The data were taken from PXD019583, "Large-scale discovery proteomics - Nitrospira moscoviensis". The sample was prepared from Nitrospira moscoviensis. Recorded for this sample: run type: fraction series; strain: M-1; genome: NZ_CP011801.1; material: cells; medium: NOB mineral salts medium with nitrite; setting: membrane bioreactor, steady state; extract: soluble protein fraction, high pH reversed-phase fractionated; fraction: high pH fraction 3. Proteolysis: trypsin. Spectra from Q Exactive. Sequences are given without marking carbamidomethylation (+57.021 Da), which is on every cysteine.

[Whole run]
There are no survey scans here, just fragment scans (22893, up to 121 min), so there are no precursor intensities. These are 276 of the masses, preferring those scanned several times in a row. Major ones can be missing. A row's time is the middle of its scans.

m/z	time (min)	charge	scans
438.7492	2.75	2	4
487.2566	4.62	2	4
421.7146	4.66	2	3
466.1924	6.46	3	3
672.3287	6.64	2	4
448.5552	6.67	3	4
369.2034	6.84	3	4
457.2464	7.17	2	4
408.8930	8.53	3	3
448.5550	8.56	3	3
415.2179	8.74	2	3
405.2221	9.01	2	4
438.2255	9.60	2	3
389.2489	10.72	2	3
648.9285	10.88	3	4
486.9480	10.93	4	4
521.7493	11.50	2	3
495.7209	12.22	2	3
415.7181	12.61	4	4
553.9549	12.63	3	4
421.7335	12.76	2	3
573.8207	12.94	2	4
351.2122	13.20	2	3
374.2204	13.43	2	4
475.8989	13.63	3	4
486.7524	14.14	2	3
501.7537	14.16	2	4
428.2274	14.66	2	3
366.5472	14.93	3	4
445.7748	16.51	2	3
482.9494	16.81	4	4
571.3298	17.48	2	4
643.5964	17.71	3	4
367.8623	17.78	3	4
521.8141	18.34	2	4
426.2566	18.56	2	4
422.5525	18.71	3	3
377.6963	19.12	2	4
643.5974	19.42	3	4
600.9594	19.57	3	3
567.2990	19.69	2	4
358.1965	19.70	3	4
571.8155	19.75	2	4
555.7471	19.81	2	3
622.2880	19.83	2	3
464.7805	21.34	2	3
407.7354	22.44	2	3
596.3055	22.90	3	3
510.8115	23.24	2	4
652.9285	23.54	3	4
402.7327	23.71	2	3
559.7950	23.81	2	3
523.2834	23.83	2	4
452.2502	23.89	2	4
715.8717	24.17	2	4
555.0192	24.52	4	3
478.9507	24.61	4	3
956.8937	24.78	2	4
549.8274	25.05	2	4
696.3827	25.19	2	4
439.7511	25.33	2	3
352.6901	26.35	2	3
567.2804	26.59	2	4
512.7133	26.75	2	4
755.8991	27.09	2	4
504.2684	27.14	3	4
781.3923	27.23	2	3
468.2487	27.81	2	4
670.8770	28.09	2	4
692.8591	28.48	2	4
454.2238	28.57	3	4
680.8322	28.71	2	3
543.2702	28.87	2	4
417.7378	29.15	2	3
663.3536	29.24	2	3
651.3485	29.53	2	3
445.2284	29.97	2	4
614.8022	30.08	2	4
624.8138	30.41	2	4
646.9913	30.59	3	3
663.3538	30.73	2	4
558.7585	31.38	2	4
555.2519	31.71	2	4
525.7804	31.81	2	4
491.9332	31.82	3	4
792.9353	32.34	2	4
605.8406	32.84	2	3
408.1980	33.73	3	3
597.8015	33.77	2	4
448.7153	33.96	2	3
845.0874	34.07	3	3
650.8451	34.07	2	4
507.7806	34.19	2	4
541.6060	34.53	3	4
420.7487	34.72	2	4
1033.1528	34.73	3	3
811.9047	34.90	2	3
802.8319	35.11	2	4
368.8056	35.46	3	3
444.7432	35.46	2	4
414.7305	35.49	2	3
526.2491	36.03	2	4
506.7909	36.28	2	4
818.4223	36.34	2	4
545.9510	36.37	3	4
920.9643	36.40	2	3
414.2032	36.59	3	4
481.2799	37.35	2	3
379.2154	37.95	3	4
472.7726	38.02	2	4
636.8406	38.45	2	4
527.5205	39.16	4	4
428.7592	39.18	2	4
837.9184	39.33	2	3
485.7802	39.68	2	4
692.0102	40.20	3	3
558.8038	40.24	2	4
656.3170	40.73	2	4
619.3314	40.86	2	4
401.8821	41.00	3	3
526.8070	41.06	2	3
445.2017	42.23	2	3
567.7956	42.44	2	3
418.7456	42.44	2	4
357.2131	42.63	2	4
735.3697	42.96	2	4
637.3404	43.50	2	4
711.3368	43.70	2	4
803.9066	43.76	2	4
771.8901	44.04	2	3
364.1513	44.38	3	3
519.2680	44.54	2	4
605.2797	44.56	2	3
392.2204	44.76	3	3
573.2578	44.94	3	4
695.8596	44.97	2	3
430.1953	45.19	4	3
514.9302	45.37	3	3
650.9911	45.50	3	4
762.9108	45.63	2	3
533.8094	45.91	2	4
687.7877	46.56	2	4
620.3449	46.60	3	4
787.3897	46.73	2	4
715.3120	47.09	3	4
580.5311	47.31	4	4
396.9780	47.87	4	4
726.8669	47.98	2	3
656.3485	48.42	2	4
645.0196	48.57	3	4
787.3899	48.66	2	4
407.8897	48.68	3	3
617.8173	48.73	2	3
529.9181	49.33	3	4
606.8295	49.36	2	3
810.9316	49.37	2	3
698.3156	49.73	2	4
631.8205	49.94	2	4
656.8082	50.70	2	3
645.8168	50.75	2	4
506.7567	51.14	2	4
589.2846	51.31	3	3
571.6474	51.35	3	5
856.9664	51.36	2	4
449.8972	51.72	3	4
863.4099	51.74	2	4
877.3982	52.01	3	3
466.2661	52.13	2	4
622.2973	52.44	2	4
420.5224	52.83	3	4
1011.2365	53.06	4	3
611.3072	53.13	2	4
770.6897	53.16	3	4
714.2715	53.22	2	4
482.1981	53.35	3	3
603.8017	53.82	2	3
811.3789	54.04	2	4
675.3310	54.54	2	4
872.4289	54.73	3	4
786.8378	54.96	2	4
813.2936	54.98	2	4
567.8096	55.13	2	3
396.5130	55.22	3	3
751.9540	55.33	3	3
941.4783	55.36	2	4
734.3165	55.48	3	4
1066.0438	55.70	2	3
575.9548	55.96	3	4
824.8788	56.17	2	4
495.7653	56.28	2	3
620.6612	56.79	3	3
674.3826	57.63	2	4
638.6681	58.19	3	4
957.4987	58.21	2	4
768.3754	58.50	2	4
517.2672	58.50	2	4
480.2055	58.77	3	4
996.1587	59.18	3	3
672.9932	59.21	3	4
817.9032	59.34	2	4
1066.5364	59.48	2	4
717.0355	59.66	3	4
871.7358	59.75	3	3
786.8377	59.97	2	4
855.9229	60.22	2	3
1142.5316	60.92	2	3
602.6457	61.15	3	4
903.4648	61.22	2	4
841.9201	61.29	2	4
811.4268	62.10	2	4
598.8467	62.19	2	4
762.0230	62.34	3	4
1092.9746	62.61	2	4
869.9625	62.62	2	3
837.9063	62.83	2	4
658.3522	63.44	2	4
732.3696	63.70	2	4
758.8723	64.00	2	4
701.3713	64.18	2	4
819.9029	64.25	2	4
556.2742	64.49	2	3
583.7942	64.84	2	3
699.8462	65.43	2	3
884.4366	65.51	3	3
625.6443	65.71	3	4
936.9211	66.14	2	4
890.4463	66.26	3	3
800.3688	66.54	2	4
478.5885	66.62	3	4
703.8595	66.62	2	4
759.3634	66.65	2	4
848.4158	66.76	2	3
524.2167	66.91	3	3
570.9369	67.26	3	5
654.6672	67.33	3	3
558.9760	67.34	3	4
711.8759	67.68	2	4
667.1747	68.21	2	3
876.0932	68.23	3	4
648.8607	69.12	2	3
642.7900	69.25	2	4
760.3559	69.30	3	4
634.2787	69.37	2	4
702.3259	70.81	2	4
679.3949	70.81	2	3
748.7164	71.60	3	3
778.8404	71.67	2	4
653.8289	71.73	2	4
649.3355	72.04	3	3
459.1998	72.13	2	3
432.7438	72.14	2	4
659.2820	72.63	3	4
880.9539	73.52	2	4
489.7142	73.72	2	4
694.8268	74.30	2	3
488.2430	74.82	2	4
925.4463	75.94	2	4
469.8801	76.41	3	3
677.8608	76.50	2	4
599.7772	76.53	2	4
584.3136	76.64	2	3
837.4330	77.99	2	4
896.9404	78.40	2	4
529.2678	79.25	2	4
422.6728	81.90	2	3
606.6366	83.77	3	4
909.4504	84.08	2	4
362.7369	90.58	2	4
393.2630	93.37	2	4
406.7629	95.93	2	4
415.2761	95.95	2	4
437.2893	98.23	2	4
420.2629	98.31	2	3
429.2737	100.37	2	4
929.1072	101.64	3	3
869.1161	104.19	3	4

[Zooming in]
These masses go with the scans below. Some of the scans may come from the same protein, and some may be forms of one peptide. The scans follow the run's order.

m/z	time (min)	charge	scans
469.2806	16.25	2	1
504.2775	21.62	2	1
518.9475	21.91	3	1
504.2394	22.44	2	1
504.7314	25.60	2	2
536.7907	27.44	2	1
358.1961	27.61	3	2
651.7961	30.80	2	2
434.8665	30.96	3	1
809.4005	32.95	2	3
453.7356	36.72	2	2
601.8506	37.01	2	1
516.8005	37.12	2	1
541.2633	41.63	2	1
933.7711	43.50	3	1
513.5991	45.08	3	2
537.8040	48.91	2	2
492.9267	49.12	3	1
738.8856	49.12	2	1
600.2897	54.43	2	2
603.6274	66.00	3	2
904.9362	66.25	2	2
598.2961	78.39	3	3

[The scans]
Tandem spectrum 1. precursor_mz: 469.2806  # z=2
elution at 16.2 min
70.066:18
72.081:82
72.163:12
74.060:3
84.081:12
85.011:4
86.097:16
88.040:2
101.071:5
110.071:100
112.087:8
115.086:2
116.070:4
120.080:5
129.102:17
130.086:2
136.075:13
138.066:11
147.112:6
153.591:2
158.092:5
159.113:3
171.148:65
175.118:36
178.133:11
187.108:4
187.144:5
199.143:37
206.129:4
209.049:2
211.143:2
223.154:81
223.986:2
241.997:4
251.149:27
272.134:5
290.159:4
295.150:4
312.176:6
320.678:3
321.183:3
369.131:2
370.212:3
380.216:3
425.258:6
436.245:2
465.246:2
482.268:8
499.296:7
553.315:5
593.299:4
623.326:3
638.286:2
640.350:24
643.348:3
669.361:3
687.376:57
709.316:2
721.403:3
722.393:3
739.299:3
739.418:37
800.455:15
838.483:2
Annotated peaks: 175.118 y1, 312.176 y2, 425.258 y3, 553.315 y4, 640.350 y5, 320.678 y5^2+, 739.418 y6, 370.212 y6^2+, 838.483 y7, 199.143 b2, 158.092 y1-NH3, 295.150 y2-NH3, 623.326 y5-NH3, 721.403 y6-H2O, 722.393 y6-NH3, 171.148 a2, 159.113 int. VS-CO, 187.108 int. VS, 223.154 int. LH-CO, 251.149 int. LH, 72.081 V immonium, 86.097 L/I immonium, 101.071 Q immonium, 110.071 H immonium, 112.087 R-NH3 immonium
Possible peptides:
1. VVVSQLHR (99%)
Protein: DNA-directed RNA polymerase subunit beta (rpoB, A0A0K2GAJ6)

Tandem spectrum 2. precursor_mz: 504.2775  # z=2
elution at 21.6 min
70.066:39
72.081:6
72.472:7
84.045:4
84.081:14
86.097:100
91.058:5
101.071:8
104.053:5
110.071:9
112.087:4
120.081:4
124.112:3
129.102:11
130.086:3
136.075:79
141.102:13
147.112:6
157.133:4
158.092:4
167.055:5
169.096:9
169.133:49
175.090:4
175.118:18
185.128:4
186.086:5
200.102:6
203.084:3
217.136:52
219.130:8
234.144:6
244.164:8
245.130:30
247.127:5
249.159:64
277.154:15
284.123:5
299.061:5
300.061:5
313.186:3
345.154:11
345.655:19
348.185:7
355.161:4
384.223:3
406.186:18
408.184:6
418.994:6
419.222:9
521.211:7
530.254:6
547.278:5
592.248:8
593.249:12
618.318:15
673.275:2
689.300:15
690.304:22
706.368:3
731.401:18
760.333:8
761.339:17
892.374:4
Annotated peaks: 147.112 y1, 234.144 y2, 348.185 y3, 419.222 y4, 547.278 y5, 618.318 y6, 731.401 y7, 277.154 b2, 129.102 y1-H2O, 130.086 y1-NH3, 530.254 y5-NH3, 249.159 a2, 313.186 int. IAQ, 384.223 int. IAQA, 84.045 Q-NH3 immonium, 84.081 K-NH3 immonium, 86.097 L/I immonium, 101.071 Q immonium, 136.075 Y immonium
Possible peptides:
1. YIIAQANSK (99%)
Protein: DNA-directed RNA polymerase subunit beta (rpoB, A0A0K2GAJ6)
Probable co-eluting peptide: IMAPADACR (2+, m/z 502.73): 175.118 y1, 245.130 b2, 406.186 y3, 521.211 y4, 592.248 y5, 689.300 y6, 760.333 y7

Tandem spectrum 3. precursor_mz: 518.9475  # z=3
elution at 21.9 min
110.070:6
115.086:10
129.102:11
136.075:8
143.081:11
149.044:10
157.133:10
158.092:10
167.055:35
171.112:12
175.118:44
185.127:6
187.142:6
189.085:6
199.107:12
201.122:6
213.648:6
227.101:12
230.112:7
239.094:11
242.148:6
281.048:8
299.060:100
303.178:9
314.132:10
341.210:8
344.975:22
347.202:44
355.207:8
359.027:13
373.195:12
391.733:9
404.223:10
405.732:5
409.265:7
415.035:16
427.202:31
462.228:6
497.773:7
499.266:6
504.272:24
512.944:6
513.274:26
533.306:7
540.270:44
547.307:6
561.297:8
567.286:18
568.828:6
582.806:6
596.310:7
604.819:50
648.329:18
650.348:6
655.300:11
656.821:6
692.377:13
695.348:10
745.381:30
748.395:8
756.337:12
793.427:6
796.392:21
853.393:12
Annotated peaks: 175.118 y1, 347.202 y3, 462.228 y4, 561.297 y5, 648.329 y6, 745.381 y7, 373.195 y7^2+, 213.648 b3^2+, 355.207 b6^2+, 405.732 b7^2+, 497.773 b9^2+, 547.307 b10^2+, 604.819 b11^2+, 158.092 y1-NH3, 409.265 b3-NH3, 692.377 b6-NH3, 793.427 b7-NH3, 596.310 b11-NH3^2+, 512.944 parent-H2O^3+, 513.274 parent-NH3^3+
Possible peptides:
1. RLRPGETPSVDTAR (99%)
Protein: DNA-directed RNA polymerase subunit beta (rpoB, A0A0K2GAJ6)
Probable co-eluting peptide: AAVTQYATGR (2+, m/z 519.27): 143.081 b2, 242.148 b3, 404.223 y4, 567.286 y5, 695.348 y6, 796.392 y7

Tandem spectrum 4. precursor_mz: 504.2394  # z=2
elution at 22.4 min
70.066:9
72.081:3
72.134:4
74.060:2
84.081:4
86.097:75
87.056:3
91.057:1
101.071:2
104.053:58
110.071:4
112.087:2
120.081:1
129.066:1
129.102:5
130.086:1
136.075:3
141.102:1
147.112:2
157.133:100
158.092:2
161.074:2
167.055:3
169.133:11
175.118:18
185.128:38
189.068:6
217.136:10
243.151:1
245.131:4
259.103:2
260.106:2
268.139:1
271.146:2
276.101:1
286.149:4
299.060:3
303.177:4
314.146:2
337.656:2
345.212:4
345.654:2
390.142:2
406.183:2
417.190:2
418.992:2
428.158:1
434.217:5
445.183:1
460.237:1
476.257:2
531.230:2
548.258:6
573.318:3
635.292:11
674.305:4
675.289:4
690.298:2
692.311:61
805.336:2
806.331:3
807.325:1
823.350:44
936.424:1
Annotated peaks: 175.118 y1, 303.177 y2, 434.217 y3, 548.258 y4, 635.292 y5, 692.311 y6, 823.350 y7, 936.424 y8, 185.128 b2, 158.092 y1-NH3, 286.149 y2-NH3, 417.190 y3-NH3, 531.230 y4-NH3, 674.305 y6-H2O, 675.289 y6-NH3, 337.656 y6-H2O^2+, 805.336 y7-H2O, 806.331 y7-NH3, 157.133 a2, 161.074 int. MG-CO, 189.068 int. MG, 217.136 int. LM-CO, 245.131 int. LM, 259.103 int. GSN, 260.106 int. MQ, 276.101 int. MGS, 390.142 int. MGSN, 86.097 L/I immonium, 87.056 N immonium, 101.071 Q immonium, 104.053 M immonium, 112.087 R-NH3 immonium
Possible peptides:
1. ALMGSNMQR (99%)
Protein: DNA-directed RNA polymerase subunit beta (rpoB, A0A0K2GAJ6)

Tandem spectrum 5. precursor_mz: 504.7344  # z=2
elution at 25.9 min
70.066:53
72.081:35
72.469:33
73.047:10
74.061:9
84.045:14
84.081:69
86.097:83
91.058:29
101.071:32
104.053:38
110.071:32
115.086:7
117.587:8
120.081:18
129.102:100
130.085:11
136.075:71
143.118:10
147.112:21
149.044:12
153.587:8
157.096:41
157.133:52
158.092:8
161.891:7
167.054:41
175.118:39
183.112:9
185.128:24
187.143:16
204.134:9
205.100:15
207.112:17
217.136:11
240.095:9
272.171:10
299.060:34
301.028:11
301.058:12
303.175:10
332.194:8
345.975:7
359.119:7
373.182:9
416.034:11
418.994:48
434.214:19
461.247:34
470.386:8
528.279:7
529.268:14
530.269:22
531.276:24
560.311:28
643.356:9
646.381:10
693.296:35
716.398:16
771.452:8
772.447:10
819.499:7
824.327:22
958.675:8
Compared with scan 4, the neutral mass is about 0.99 Da heavier. Shared peaks include that scan's b2, y1, y2 and y3. Shifted by that mass: that scan's y6 to 693.296, y7 to 824.327.
Annotated peaks: 175.118 y1, 303.175 y2, 434.214 y3, 693.296 y6, 824.327 y7, 185.128 b2, 373.182 b4, 158.092 y1-NH3, 157.133 a2, 84.045 Q-NH3 immonium, 86.097 L/I immonium, 101.071 Q immonium, 104.053 M immonium
Possible peptides:
1. ALMGSN(+0.98)MQR (60%)
Protein: DNA-directed RNA polymerase subunit beta (rpoB, A0A0K2GAJ6), if the peptide is right

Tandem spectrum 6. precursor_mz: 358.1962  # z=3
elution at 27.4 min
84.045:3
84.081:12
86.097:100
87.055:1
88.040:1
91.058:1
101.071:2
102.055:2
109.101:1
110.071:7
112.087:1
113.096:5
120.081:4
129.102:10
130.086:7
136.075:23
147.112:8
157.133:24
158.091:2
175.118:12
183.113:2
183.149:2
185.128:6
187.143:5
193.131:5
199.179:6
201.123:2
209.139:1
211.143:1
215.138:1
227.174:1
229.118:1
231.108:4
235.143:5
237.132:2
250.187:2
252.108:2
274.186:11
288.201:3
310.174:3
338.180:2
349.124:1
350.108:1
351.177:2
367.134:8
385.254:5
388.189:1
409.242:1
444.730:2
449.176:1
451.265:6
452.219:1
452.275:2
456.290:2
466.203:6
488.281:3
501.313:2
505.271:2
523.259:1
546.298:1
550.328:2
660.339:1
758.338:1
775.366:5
Annotated peaks: 147.112 y1, 310.174 y2, 409.242 y3, 546.298 y4, 660.339 y5, 775.366 y6, 388.189 y6^2+, 444.730 y7^2+, 185.128 b2, 129.102 y1-H2O, 130.086 y1-NH3, 758.338 y6-NH3, 157.133 a2, 201.123 int. LD-CO, 209.139 int. HV-CO, 229.118 int. LD, 237.132 int. HV, 252.108 int. NH, 351.177 int. NHV, 367.134 int. DNH, 466.203 int. DNHV, 84.081 K-NH3 immonium, 86.097 L/I immonium, 87.055 N immonium, 88.040 D immonium, 110.071 H immonium, 136.075 Y immonium
Possible peptides:
1. LALDNHVYK (99%)
Protein: Uncharacterized protein (NITMOv2_3612, A0A0K2GGP3)

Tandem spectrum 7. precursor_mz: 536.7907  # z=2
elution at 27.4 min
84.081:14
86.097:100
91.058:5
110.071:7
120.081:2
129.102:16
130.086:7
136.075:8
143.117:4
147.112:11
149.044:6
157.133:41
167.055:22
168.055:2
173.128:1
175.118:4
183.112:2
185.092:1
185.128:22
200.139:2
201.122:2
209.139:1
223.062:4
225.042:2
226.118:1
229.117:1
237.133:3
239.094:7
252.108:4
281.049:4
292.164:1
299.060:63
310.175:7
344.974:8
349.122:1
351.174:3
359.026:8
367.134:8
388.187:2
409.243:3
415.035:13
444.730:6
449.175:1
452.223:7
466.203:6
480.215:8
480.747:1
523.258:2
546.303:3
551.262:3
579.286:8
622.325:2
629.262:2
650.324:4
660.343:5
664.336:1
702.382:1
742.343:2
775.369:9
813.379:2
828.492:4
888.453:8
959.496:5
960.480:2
The same neutral mass as scan 6, at another charge and at about the same time. The peaks in common include that scan's y1, y2, y3, y4, y5, y6, y6^2+ and y7^2+.
Annotated peaks: 147.112 y1, 310.175 y2, 409.243 y3, 546.303 y4, 660.343 y5, 775.369 y6, 388.187 y6^2+, 888.453 y7, 444.730 y7^2+, 959.496 y8, 185.128 b2, 664.336 b6, 129.102 y1-H2O, 130.086 y1-NH3, 292.164 y2-H2O, 157.133 a2, 201.122 int. LD-CO, 209.139 int. HV-CO, 229.117 int. LD, 237.133 int. HV, 252.108 int. NH, 351.174 int. NHV, 367.134 int. DNH, 466.203 int. DNHV, 480.215 int. LDNH, 84.081 K-NH3 immonium, 86.097 L/I immonium, 110.071 H immonium, 136.075 Y immonium
Possible peptides:
1. LALDNHVYK (99%)
Protein: Uncharacterized protein (NITMOv2_3612, A0A0K2GGP3)

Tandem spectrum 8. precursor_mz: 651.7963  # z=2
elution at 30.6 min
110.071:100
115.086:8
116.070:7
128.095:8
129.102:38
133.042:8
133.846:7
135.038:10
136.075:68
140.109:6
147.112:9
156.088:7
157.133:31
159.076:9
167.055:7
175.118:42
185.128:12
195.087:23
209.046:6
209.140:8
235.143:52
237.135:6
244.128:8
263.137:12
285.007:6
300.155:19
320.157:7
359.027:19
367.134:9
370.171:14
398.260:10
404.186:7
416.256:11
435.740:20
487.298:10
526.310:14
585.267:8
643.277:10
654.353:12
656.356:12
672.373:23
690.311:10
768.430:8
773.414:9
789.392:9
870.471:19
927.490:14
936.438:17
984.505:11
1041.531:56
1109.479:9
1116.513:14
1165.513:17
Annotated peaks: 175.118 y1, 690.311 y6, 789.392 y7, 936.438 y8, 1165.513 y11, 195.087 b2, 367.134 b4, 370.171 y3-NH3, 643.277 parent-NH3^2+, 110.071 H immonium
Possible peptides:
1. HGGDFVMATPDR (99%)
Protein: DNA-directed RNA polymerase subunit beta (rpoB, A0A0K2GAJ6)

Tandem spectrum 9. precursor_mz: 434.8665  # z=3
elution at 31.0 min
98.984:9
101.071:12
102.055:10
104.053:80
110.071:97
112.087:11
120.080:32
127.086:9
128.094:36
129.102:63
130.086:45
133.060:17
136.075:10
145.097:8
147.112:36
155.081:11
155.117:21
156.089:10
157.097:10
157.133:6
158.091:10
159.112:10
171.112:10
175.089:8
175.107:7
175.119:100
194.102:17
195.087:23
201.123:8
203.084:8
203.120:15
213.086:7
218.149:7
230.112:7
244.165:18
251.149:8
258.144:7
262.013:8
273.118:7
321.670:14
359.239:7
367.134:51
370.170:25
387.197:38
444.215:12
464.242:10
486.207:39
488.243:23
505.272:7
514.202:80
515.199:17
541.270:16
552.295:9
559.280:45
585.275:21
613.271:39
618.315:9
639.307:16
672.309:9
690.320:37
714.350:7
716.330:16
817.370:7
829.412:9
The same neutral mass as scan 8, at another charge and at about the same time. Recurring here: that scan's b2, b4, y1 and y6.
Annotated peaks: 175.119 y1, 387.197 y3, 194.102 y3^2+, 488.243 y4, 559.280 y5, 690.320 y6, 195.087 b2, 367.134 b4, 514.202 b5, 613.271 b6, 158.091 y1-NH3, 273.118 y2-NH3, 370.170 y3-NH3, 541.270 y5-H2O, 672.309 y6-H2O, 486.207 a5, 585.275 a6, 175.089 int. MA-CO, 203.084 int. MA, 213.086 int. PD, 104.053 M immonium, 110.071 H immonium, 112.087 R-NH3 immonium, 120.080 F immonium
Possible peptides:
1. HGGDFVMATPDR (99%)
Protein: DNA-directed RNA polymerase subunit beta (rpoB, A0A0K2GAJ6)

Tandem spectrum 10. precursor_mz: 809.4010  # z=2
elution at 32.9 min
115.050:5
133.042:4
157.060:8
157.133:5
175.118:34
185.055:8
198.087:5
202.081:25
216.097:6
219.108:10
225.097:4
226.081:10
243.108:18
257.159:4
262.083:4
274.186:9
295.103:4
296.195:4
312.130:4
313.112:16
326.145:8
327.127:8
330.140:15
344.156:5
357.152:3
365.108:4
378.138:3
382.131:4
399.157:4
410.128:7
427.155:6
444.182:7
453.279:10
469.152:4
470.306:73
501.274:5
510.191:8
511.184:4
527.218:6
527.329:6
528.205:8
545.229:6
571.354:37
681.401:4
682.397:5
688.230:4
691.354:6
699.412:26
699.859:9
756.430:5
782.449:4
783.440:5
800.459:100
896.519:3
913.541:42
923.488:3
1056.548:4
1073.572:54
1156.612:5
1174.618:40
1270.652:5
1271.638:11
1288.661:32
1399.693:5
Annotated peaks: 175.118 y1, 274.186 y2, 470.306 y4, 571.354 y5, 699.412 y6, 800.459 y7, 913.541 y8, 1073.572 y9, 1174.618 y10, 1288.661 y11, 202.081 b2, 330.140 b3, 444.182 b4, 545.229 b5, 257.159 y2-NH3, 453.279 y4-NH3, 681.401 y6-H2O, 782.449 y7-H2O, 783.440 y7-NH3, 896.519 y8-NH3, 1056.548 y9-NH3, 1156.612 y10-H2O, 1270.652 y11-H2O, 1271.638 y11-NH3, 1399.693 y12-NH3, 699.859 y12-H2O^2+, 185.055 b2-NH3, 312.130 b3-H2O, 313.112 b3-NH3, 427.155 b4-NH3, 527.218 b5-H2O, 528.205 b5-NH3, 688.230 b6-NH3, 198.087 int. NT-H2O, 216.097 int. NT, 243.108 int. NQ, 262.083 int. TC, 296.195 int. PVV, 326.145 int. QNT-H2O, 344.156 int. QNT, 357.152 int. NQN, 133.042 C(cam) immonium
Possible peptides:
1. SNQNTCITQTPVVR (99%)
Protein: DNA-directed RNA polymerase subunit beta (rpoB, A0A0K2GAJ6)

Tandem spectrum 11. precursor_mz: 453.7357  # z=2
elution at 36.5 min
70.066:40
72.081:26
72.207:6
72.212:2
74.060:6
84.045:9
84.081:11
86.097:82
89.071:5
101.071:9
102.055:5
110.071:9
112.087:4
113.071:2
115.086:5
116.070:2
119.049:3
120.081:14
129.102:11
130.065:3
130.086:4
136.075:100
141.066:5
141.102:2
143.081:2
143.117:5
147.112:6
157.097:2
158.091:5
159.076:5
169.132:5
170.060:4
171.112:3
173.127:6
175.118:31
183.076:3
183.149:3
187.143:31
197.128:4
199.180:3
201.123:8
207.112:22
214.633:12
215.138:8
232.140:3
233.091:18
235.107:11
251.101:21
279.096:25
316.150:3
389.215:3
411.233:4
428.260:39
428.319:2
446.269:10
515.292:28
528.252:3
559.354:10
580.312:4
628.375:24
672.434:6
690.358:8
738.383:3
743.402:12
Annotated peaks: 175.118 y1, 232.140 y2, 428.260 y4, 214.633 y4^2+, 515.292 y5, 628.375 y6, 743.402 y7, 279.096 b2, 158.091 y1-NH3, 411.233 y4-NH3, 251.101 a2, 129.102 int. VG-CO, 157.097 int. VG, 169.132 int. PV-CO, 173.127 int. LS-CO, 197.128 int. PV, 201.123 int. LS, 316.150 int. DLS, 70.066 P immonium, 72.081 V immonium, 86.097 L/I immonium, 112.087 R-NH3 immonium, 136.075 Y immonium
Possible peptides:
1. YDLSPVGR (99%)
Protein: DNA-directed RNA polymerase subunit beta (rpoB, A0A0K2GAJ6)

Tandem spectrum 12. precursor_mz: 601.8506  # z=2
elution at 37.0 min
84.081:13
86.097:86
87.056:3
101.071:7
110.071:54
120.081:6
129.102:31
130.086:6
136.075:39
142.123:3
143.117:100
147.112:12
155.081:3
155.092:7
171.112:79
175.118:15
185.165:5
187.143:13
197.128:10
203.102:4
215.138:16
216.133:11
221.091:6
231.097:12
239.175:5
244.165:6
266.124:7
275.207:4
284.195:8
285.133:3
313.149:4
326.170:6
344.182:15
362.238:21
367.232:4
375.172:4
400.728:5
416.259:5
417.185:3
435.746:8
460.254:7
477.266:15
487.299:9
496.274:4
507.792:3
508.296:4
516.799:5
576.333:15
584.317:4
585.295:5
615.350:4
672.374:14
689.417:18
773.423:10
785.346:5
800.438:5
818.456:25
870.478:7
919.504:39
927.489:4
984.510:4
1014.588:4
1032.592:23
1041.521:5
Annotated peaks: 147.112 y1, 275.207 y2, 362.238 y3, 477.266 y4, 576.333 y5, 689.417 y6, 818.456 y7, 919.504 y8, 460.254 y8^2+, 1032.592 y9, 516.799 y9^2+, 171.112 b2, 284.195 b3, 129.102 y1-H2O, 130.086 y1-NH3, 400.728 y7-H2O^2+, 1014.588 y9-H2O, 507.792 y9-H2O^2+, 367.232 b4-H2O, 496.274 b5-H2O, 143.117 a2, 187.143 int. LT-CO, 197.128 int. LT-H2O, 203.102 int. TE-CO, 215.138 int. LT, 216.133 int. SK, 231.097 int. TE, 326.170 int. LTE-H2O, 344.182 int. LTE, 84.081 K-NH3 immonium, 86.097 L/I immonium, 508.296 y9-H2O^2+ isotope
Possible peptides:
1. AVLTELVDSKK (99%)
Protein: DNA-directed RNA polymerase subunit beta (rpoB, A0A0K2GAJ6)

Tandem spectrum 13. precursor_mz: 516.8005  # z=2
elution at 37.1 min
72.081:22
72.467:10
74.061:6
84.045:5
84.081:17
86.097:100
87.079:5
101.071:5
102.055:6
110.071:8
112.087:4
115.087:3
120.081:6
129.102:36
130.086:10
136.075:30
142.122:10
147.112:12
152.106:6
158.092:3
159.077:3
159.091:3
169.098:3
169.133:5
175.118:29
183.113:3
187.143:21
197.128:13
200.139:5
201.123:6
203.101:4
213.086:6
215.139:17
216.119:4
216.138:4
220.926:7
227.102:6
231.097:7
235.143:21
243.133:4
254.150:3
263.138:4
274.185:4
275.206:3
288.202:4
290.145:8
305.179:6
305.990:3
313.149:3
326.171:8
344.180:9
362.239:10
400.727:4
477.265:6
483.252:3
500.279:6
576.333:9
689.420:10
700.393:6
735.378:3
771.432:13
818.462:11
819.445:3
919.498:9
Compared with scan 12, this peptide measures about 170.10 Da lighter. Shared peaks include that scan's y1, y2, y3, y4, y5, y6, y7 and y8.
Annotated peaks: 147.112 y1, 275.206 y2, 362.239 y3, 477.265 y4, 576.333 y5, 689.420 y6, 818.462 y7, 919.498 y8, 215.139 b2, 344.180 b3, 129.102 y1-H2O, 130.086 y1-NH3, 400.727 y7-H2O^2+, 197.128 b2-H2O, 326.171 b3-H2O, 187.143 a2, 203.101 int. TE-CO, 213.086 int. TE-H2O, 231.097 int. TE, 243.133 int. EL, 72.081 V immonium, 74.061 T immonium, 84.045 E-H2O immonium, 84.081 K-NH3 immonium, 86.097 L/I immonium, 102.055 E immonium
Possible peptides:
1. LTELVDSKK (99%)
Protein: DNA-directed RNA polymerase subunit beta (rpoB, A0A0K2GAJ6)

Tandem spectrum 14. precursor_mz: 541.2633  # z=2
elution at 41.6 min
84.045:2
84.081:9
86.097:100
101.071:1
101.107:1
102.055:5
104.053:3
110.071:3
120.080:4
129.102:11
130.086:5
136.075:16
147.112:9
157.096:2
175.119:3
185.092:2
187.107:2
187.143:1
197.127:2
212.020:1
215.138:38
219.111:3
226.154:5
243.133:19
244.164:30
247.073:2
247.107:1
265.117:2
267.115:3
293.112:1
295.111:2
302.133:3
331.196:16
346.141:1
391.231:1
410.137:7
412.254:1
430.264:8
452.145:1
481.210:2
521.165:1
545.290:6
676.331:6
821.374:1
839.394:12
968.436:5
Annotated peaks: 147.112 y1, 244.164 y2, 331.196 y3, 430.264 y4, 545.290 y5, 676.331 y6, 839.394 y7, 968.436 y8, 243.133 b2, 129.102 y1-H2O, 130.086 y1-NH3, 226.154 y2-H2O, 412.254 y4-H2O, 215.138 a2, 157.096 int. SP-CO, 185.092 int. SP, 187.107 int. VS, 247.073 int. MD, 265.117 int. EY-CO, 267.115 int. YM-CO, 293.112 int. EY, 295.111 int. YM, 302.133 int. DVS, 346.141 int. MDV, 410.137 int. YMD, 84.045 E-H2O immonium, 84.081 K-NH3 immonium, 86.097 L/I immonium, 101.107 K immonium, 102.055 E immonium, 104.053 M immonium, 136.075 Y immonium
Possible peptides:
1. IEYMDVSPK (99%)
Protein: DNA-directed RNA polymerase subunit beta (rpoB, A0A0K2GAJ6)

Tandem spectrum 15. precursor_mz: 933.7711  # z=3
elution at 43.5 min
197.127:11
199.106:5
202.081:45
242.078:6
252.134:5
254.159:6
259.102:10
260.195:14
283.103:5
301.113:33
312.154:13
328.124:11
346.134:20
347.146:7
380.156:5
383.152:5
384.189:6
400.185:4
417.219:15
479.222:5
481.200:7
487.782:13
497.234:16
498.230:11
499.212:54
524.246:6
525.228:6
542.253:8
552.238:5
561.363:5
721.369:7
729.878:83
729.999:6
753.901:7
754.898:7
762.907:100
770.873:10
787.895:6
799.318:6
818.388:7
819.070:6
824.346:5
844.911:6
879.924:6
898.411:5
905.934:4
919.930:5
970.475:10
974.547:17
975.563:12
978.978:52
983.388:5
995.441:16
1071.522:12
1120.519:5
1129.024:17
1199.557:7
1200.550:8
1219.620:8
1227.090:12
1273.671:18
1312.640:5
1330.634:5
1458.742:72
Annotated peaks: none
Possible peptides: unassigned

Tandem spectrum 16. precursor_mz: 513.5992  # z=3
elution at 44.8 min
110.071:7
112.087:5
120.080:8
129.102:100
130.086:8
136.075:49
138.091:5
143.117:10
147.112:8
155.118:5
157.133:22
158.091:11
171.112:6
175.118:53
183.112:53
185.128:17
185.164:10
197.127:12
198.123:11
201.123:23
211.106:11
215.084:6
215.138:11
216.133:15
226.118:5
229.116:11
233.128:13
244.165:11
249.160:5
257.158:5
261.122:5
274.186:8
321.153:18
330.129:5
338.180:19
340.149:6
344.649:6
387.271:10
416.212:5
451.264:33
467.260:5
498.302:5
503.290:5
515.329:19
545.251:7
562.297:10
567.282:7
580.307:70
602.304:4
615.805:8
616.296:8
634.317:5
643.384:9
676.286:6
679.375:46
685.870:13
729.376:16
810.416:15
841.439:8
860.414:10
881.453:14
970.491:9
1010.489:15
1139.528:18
Annotated peaks: 175.118 y1, 338.180 y2, 451.264 y3, 580.307 y4, 679.375 y5, 810.416 y6, 881.453 y7, 1010.489 y8, 1139.528 y9, 634.317 y10^2+, 185.128 b2, 729.376 b7, 860.414 b8, 158.091 y1-NH3, 321.153 y2-NH3, 562.297 y4-H2O, 157.133 a2, 244.165 a3, 198.123 int. SK-H2O, 201.123 int. VE-CO, 211.106 int. VE-H2O, 216.133 int. SK, 229.116 int. VE, 330.129 int. EEA, 416.212 int. ASKE, 112.087 R-NH3 immonium, 136.075 Y immonium
Possible peptides:
1. IASKEEAMVEIYR (99%)
Protein: DNA-directed RNA polymerase subunit beta (rpoB, A0A0K2GAJ6)

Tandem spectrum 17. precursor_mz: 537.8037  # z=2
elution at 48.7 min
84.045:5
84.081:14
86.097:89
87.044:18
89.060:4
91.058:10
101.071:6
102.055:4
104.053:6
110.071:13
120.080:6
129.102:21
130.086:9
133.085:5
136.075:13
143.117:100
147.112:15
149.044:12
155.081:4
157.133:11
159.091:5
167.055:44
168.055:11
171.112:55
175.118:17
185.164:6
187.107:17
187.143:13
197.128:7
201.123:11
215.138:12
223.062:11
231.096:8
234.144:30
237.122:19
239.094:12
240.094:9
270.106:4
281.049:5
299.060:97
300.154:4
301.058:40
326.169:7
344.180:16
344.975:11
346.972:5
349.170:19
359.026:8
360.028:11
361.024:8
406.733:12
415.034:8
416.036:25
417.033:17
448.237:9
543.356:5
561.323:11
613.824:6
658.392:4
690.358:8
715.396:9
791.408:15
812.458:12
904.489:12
Compared with scan 12, the neutral mass is about 128.09 Da lighter. The peaks in common include that scan's b2 and y1. Moved by the same mass: scan 12's y3 to 234.144 (y2 here), y4 to 349.170 (y3 here), y5 to 448.237 (y4 here), y6 to 561.323 (y5 here), y7 to 690.358 (y6 here).
Annotated peaks: 147.112 y1, 234.144 y2, 349.170 y3, 448.237 y4, 561.323 y5, 690.358 y6, 791.408 y7, 904.489 y8, 171.112 b2, 129.102 y1-H2O, 130.086 y1-NH3, 143.117 a2, 326.169 int. LTE-H2O, 344.180 int. LTE, 84.045 E-H2O immonium, 84.081 K-NH3 immonium, 86.097 L/I immonium, 102.055 E immonium
Possible peptides:
1. AVLTELVDSK (99%)
Protein: DNA-directed RNA polymerase subunit beta (rpoB, A0A0K2GAJ6)

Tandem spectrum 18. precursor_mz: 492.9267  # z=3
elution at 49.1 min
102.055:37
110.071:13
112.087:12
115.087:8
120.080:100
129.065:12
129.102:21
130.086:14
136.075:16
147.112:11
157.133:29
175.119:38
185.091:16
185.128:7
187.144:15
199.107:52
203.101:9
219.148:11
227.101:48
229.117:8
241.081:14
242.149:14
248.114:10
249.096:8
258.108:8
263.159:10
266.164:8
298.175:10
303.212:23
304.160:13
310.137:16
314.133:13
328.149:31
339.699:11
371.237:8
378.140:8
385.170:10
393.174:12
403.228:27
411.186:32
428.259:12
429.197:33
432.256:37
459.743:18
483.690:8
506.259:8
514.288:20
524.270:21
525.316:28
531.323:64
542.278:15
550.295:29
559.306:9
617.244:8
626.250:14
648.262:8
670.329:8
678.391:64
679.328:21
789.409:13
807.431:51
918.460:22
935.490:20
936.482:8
Annotated peaks: 147.112 y1, 303.212 y2, 432.256 y3, 531.323 y4, 266.164 y4^2+, 678.391 y5, 339.699 y5^2+, 807.431 y6, 935.490 y7, 227.101 b2, 328.149 b3, 429.197 b4, 542.278 b5, 129.102 y1-H2O, 130.086 y1-NH3, 918.460 y7-NH3, 310.137 b3-H2O, 411.186 b4-H2O, 524.270 b5-H2O, 199.107 a2, 514.288 a5, 185.091 int. TT-H2O, 203.101 int. TT, 229.117 int. VE, 242.149 int. LQ, 258.108 int. QE, 102.055 E immonium, 112.087 R-NH3 immonium, 120.080 F immonium
Possible peptides:
1. PETTLQEFVERK (99%)
Protein: DNA-directed RNA polymerase subunit beta (rpoB, A0A0K2GAJ6)

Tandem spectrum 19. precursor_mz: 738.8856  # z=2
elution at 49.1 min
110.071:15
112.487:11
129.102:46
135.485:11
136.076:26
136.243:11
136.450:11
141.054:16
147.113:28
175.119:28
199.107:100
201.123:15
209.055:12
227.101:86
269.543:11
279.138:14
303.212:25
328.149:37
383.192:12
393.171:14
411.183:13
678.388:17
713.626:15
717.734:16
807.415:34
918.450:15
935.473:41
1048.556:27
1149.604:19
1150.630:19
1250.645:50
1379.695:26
Same neutral mass as scan 18, in a different charge state and at about the same time. Shared peaks include that scan's b2, b3, y1, y2 and y5.
Annotated peaks: 147.113 y1, 303.212 y2, 678.388 y5, 1149.604 y9, 1379.695 y11, 227.101 b2, 328.149 b3, 129.102 y1-H2O, 918.450 y7-NH3, 411.183 b4-H2O, 199.107 a2
Possible peptides:
1. PETTLQEFVERK (99%)
Protein: DNA-directed RNA polymerase subunit beta (rpoB, A0A0K2GAJ6)

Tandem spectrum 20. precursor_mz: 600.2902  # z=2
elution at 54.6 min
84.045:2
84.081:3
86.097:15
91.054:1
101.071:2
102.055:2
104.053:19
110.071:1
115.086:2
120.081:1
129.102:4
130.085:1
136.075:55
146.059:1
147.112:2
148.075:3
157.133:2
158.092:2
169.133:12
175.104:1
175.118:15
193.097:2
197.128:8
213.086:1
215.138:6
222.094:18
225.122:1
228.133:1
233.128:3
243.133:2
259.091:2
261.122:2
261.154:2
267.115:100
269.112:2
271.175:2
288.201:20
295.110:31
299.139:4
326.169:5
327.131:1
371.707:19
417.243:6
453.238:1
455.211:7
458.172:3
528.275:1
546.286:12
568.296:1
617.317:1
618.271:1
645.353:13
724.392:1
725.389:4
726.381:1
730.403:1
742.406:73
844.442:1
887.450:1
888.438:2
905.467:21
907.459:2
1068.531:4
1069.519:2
Annotated peaks: 175.118 y1, 288.201 y2, 417.243 y3, 546.286 y4, 645.353 y5, 742.406 y6, 371.707 y6^2+, 905.467 y7, 453.238 y7^2+, 1068.531 y8, 295.110 b2, 458.172 b3, 158.092 y1-NH3, 271.175 y2-NH3, 528.275 y4-H2O, 724.392 y6-H2O, 887.450 y7-H2O, 888.438 y7-NH3, 267.115 a2, 169.133 int. PV-CO, 197.128 int. PV, 215.138 int. EI-CO, 225.122 int. EI-H2O, 233.128 int. YP-CO, 243.133 int. EI, 259.091 int. EE, 261.122 int. YP, 299.139 int. YY-CO, 326.169 int. PVE, 327.131 int. YY, 455.211 int. PVEE, 568.296 int. PVEEI, 84.045 E-H2O immonium, 86.097 L/I immonium, 102.055 E immonium, 104.053 M immonium, 136.075 Y immonium
Possible peptides:
1. MYYPVEEIR (99%)
Protein: DNA-directed RNA polymerase subunit beta (rpoB, A0A0K2GAJ6)

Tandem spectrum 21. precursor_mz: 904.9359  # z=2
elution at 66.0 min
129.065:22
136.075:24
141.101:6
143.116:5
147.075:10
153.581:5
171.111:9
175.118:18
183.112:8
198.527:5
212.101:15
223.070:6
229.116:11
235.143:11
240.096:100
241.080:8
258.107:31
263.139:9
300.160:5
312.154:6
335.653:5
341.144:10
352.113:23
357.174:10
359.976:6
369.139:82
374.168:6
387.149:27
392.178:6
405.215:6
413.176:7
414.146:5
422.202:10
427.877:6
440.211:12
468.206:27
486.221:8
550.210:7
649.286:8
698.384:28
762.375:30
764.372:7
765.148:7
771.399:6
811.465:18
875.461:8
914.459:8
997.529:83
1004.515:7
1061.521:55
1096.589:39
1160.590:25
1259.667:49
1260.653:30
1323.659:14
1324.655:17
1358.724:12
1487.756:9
Annotated peaks: 175.118 y1, 405.215 y3, 762.375 y6, 875.461 y7, 1004.515 y8, 1061.521 y9, 1160.590 y10, 1323.659 y11, 258.107 b2, 387.149 b3, 486.221 b4, 649.286 b5, 698.384 y6-CH4SO, 811.465 y7-CH4SO, 997.529 y9-CH4SO, 1096.589 y10-CH4SO, 1358.724 y12-CH4SO, 240.096 b2-H2O, 241.080 b2-NH3, 369.139 b3-H2O, 468.206 b4-H2O, 229.116 int. EV, 235.143 int. VY-CO, 263.139 int. VY, 357.174 int. QEV, 374.168 int. EVY-H2O, 392.178 int. EVY, 136.075 Y immonium, 1324.655 y11 isotope
Possible peptides:
1. EQEVYVGELPLM(+15.99)TER (99%)
Protein: DNA-directed RNA polymerase subunit beta (rpoB, A0A0K2GAJ6)

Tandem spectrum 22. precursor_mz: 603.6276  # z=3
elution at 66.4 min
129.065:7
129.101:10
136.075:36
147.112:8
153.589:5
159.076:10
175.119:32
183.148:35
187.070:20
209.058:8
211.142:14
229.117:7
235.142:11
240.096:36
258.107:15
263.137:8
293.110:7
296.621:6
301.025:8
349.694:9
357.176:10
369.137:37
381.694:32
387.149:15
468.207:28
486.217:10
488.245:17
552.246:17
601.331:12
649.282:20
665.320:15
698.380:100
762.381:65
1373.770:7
The same neutral mass as scan 21, at another charge and at about the same time. Recurring here: that scan's b2, b3, b4, b5, y1 and y6.
Annotated peaks: 175.119 y1, 552.246 y4, 665.320 y5, 762.381 y6, 381.694 y6^2+, 258.107 b2, 387.149 b3, 486.217 b4, 649.282 b5, 488.245 y4-CH4SO, 601.331 y5-CH4SO, 698.380 y6-CH4SO, 349.694 y6-CH4SO^2+, 240.096 b2-H2O, 369.137 b3-H2O, 468.207 b4-H2O, 159.076 int. GE-CO, 183.148 int. LP-CO, 187.070 int. GE, 211.142 int. LP, 229.117 int. EV, 235.142 int. VY-CO, 263.137 int. VY, 357.176 int. QEV, 136.075 Y immonium
Possible peptides:
1. EQEVYVGELPLM(+15.99)TER (99%)
Protein: DNA-directed RNA polymerase subunit beta (rpoB, A0A0K2GAJ6)

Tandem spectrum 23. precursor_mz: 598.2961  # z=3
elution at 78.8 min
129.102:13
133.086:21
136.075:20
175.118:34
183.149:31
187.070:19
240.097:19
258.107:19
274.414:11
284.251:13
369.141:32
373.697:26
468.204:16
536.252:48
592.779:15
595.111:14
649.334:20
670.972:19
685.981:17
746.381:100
Relative to scan 21, the neutral mass is about 15.99 Da lighter. The peaks in common include scan 21's b2 and y1. Moved by the same mass: that scan's y6 to 746.381.
Annotated peaks: 175.118 y1, 536.252 y4, 649.334 y5, 746.381 y6, 373.697 y6^2+, 258.107 b2, 240.097 b2-H2O, 369.141 b3-H2O, 468.204 b4-H2O, 187.070 int. GE, 136.075 Y immonium
Possible peptides:
1. EQEVYVGELPLMTER (90%)
Protein: DNA-directed RNA polymerase subunit beta (rpoB, A0A0K2GAJ6)

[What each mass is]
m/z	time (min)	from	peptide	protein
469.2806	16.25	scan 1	VVVSQLHR	rpoB
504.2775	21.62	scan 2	YIIAQANSK	rpoB
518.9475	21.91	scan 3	RLRPGETPSVDTAR	rpoB
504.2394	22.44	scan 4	ALMGSNMQR	rpoB
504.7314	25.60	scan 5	ALMGSN(+0.98)MQR (uncertain)	rpoB, if the peptide is right
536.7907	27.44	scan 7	LALDNHVYK	Uncharacterized protein (A0A0K2GGP3)
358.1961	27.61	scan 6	LALDNHVYK	Uncharacterized protein (A0A0K2GGP3)
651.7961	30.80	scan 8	HGGDFVMATPDR	rpoB
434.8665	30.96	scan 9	HGGDFVMATPDR	rpoB
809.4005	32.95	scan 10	SNQNTCITQTPVVR	rpoB
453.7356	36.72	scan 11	YDLSPVGR	rpoB
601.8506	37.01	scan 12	AVLTELVDSKK	rpoB
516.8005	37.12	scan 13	LTELVDSKK	rpoB
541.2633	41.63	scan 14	IEYMDVSPK	rpoB
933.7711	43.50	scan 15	unknown	-
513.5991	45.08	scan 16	IASKEEAMVEIYR	rpoB
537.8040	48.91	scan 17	AVLTELVDSK	rpoB
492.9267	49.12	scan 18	PETTLQEFVERK	rpoB
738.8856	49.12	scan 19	PETTLQEFVERK	rpoB
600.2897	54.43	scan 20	MYYPVEEIR	rpoB
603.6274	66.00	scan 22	EQEVYVGELPLM(+15.99)TER	rpoB
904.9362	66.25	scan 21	EQEVYVGELPLM(+15.99)TER	rpoB
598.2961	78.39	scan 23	EQEVYVGELPLMTER	rpoB

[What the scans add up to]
- Scans 1, 2, 3, 4, 8, 9, 10, 11, 12, 13, 14, 16, 17, 18, 19, 20, 21, 22 and 23: 15 peptides of DNA-directed RNA polymerase subunit beta (rpoB, A0A0K2GAJ6). These scans cover residues 2-13, 125-139, 150-157, 229-237, 304-314, 363-389, 402-409, 621-629, 645-665, 686-694 and 767-780 of its 1318 residues. Scan 5 may belong here too.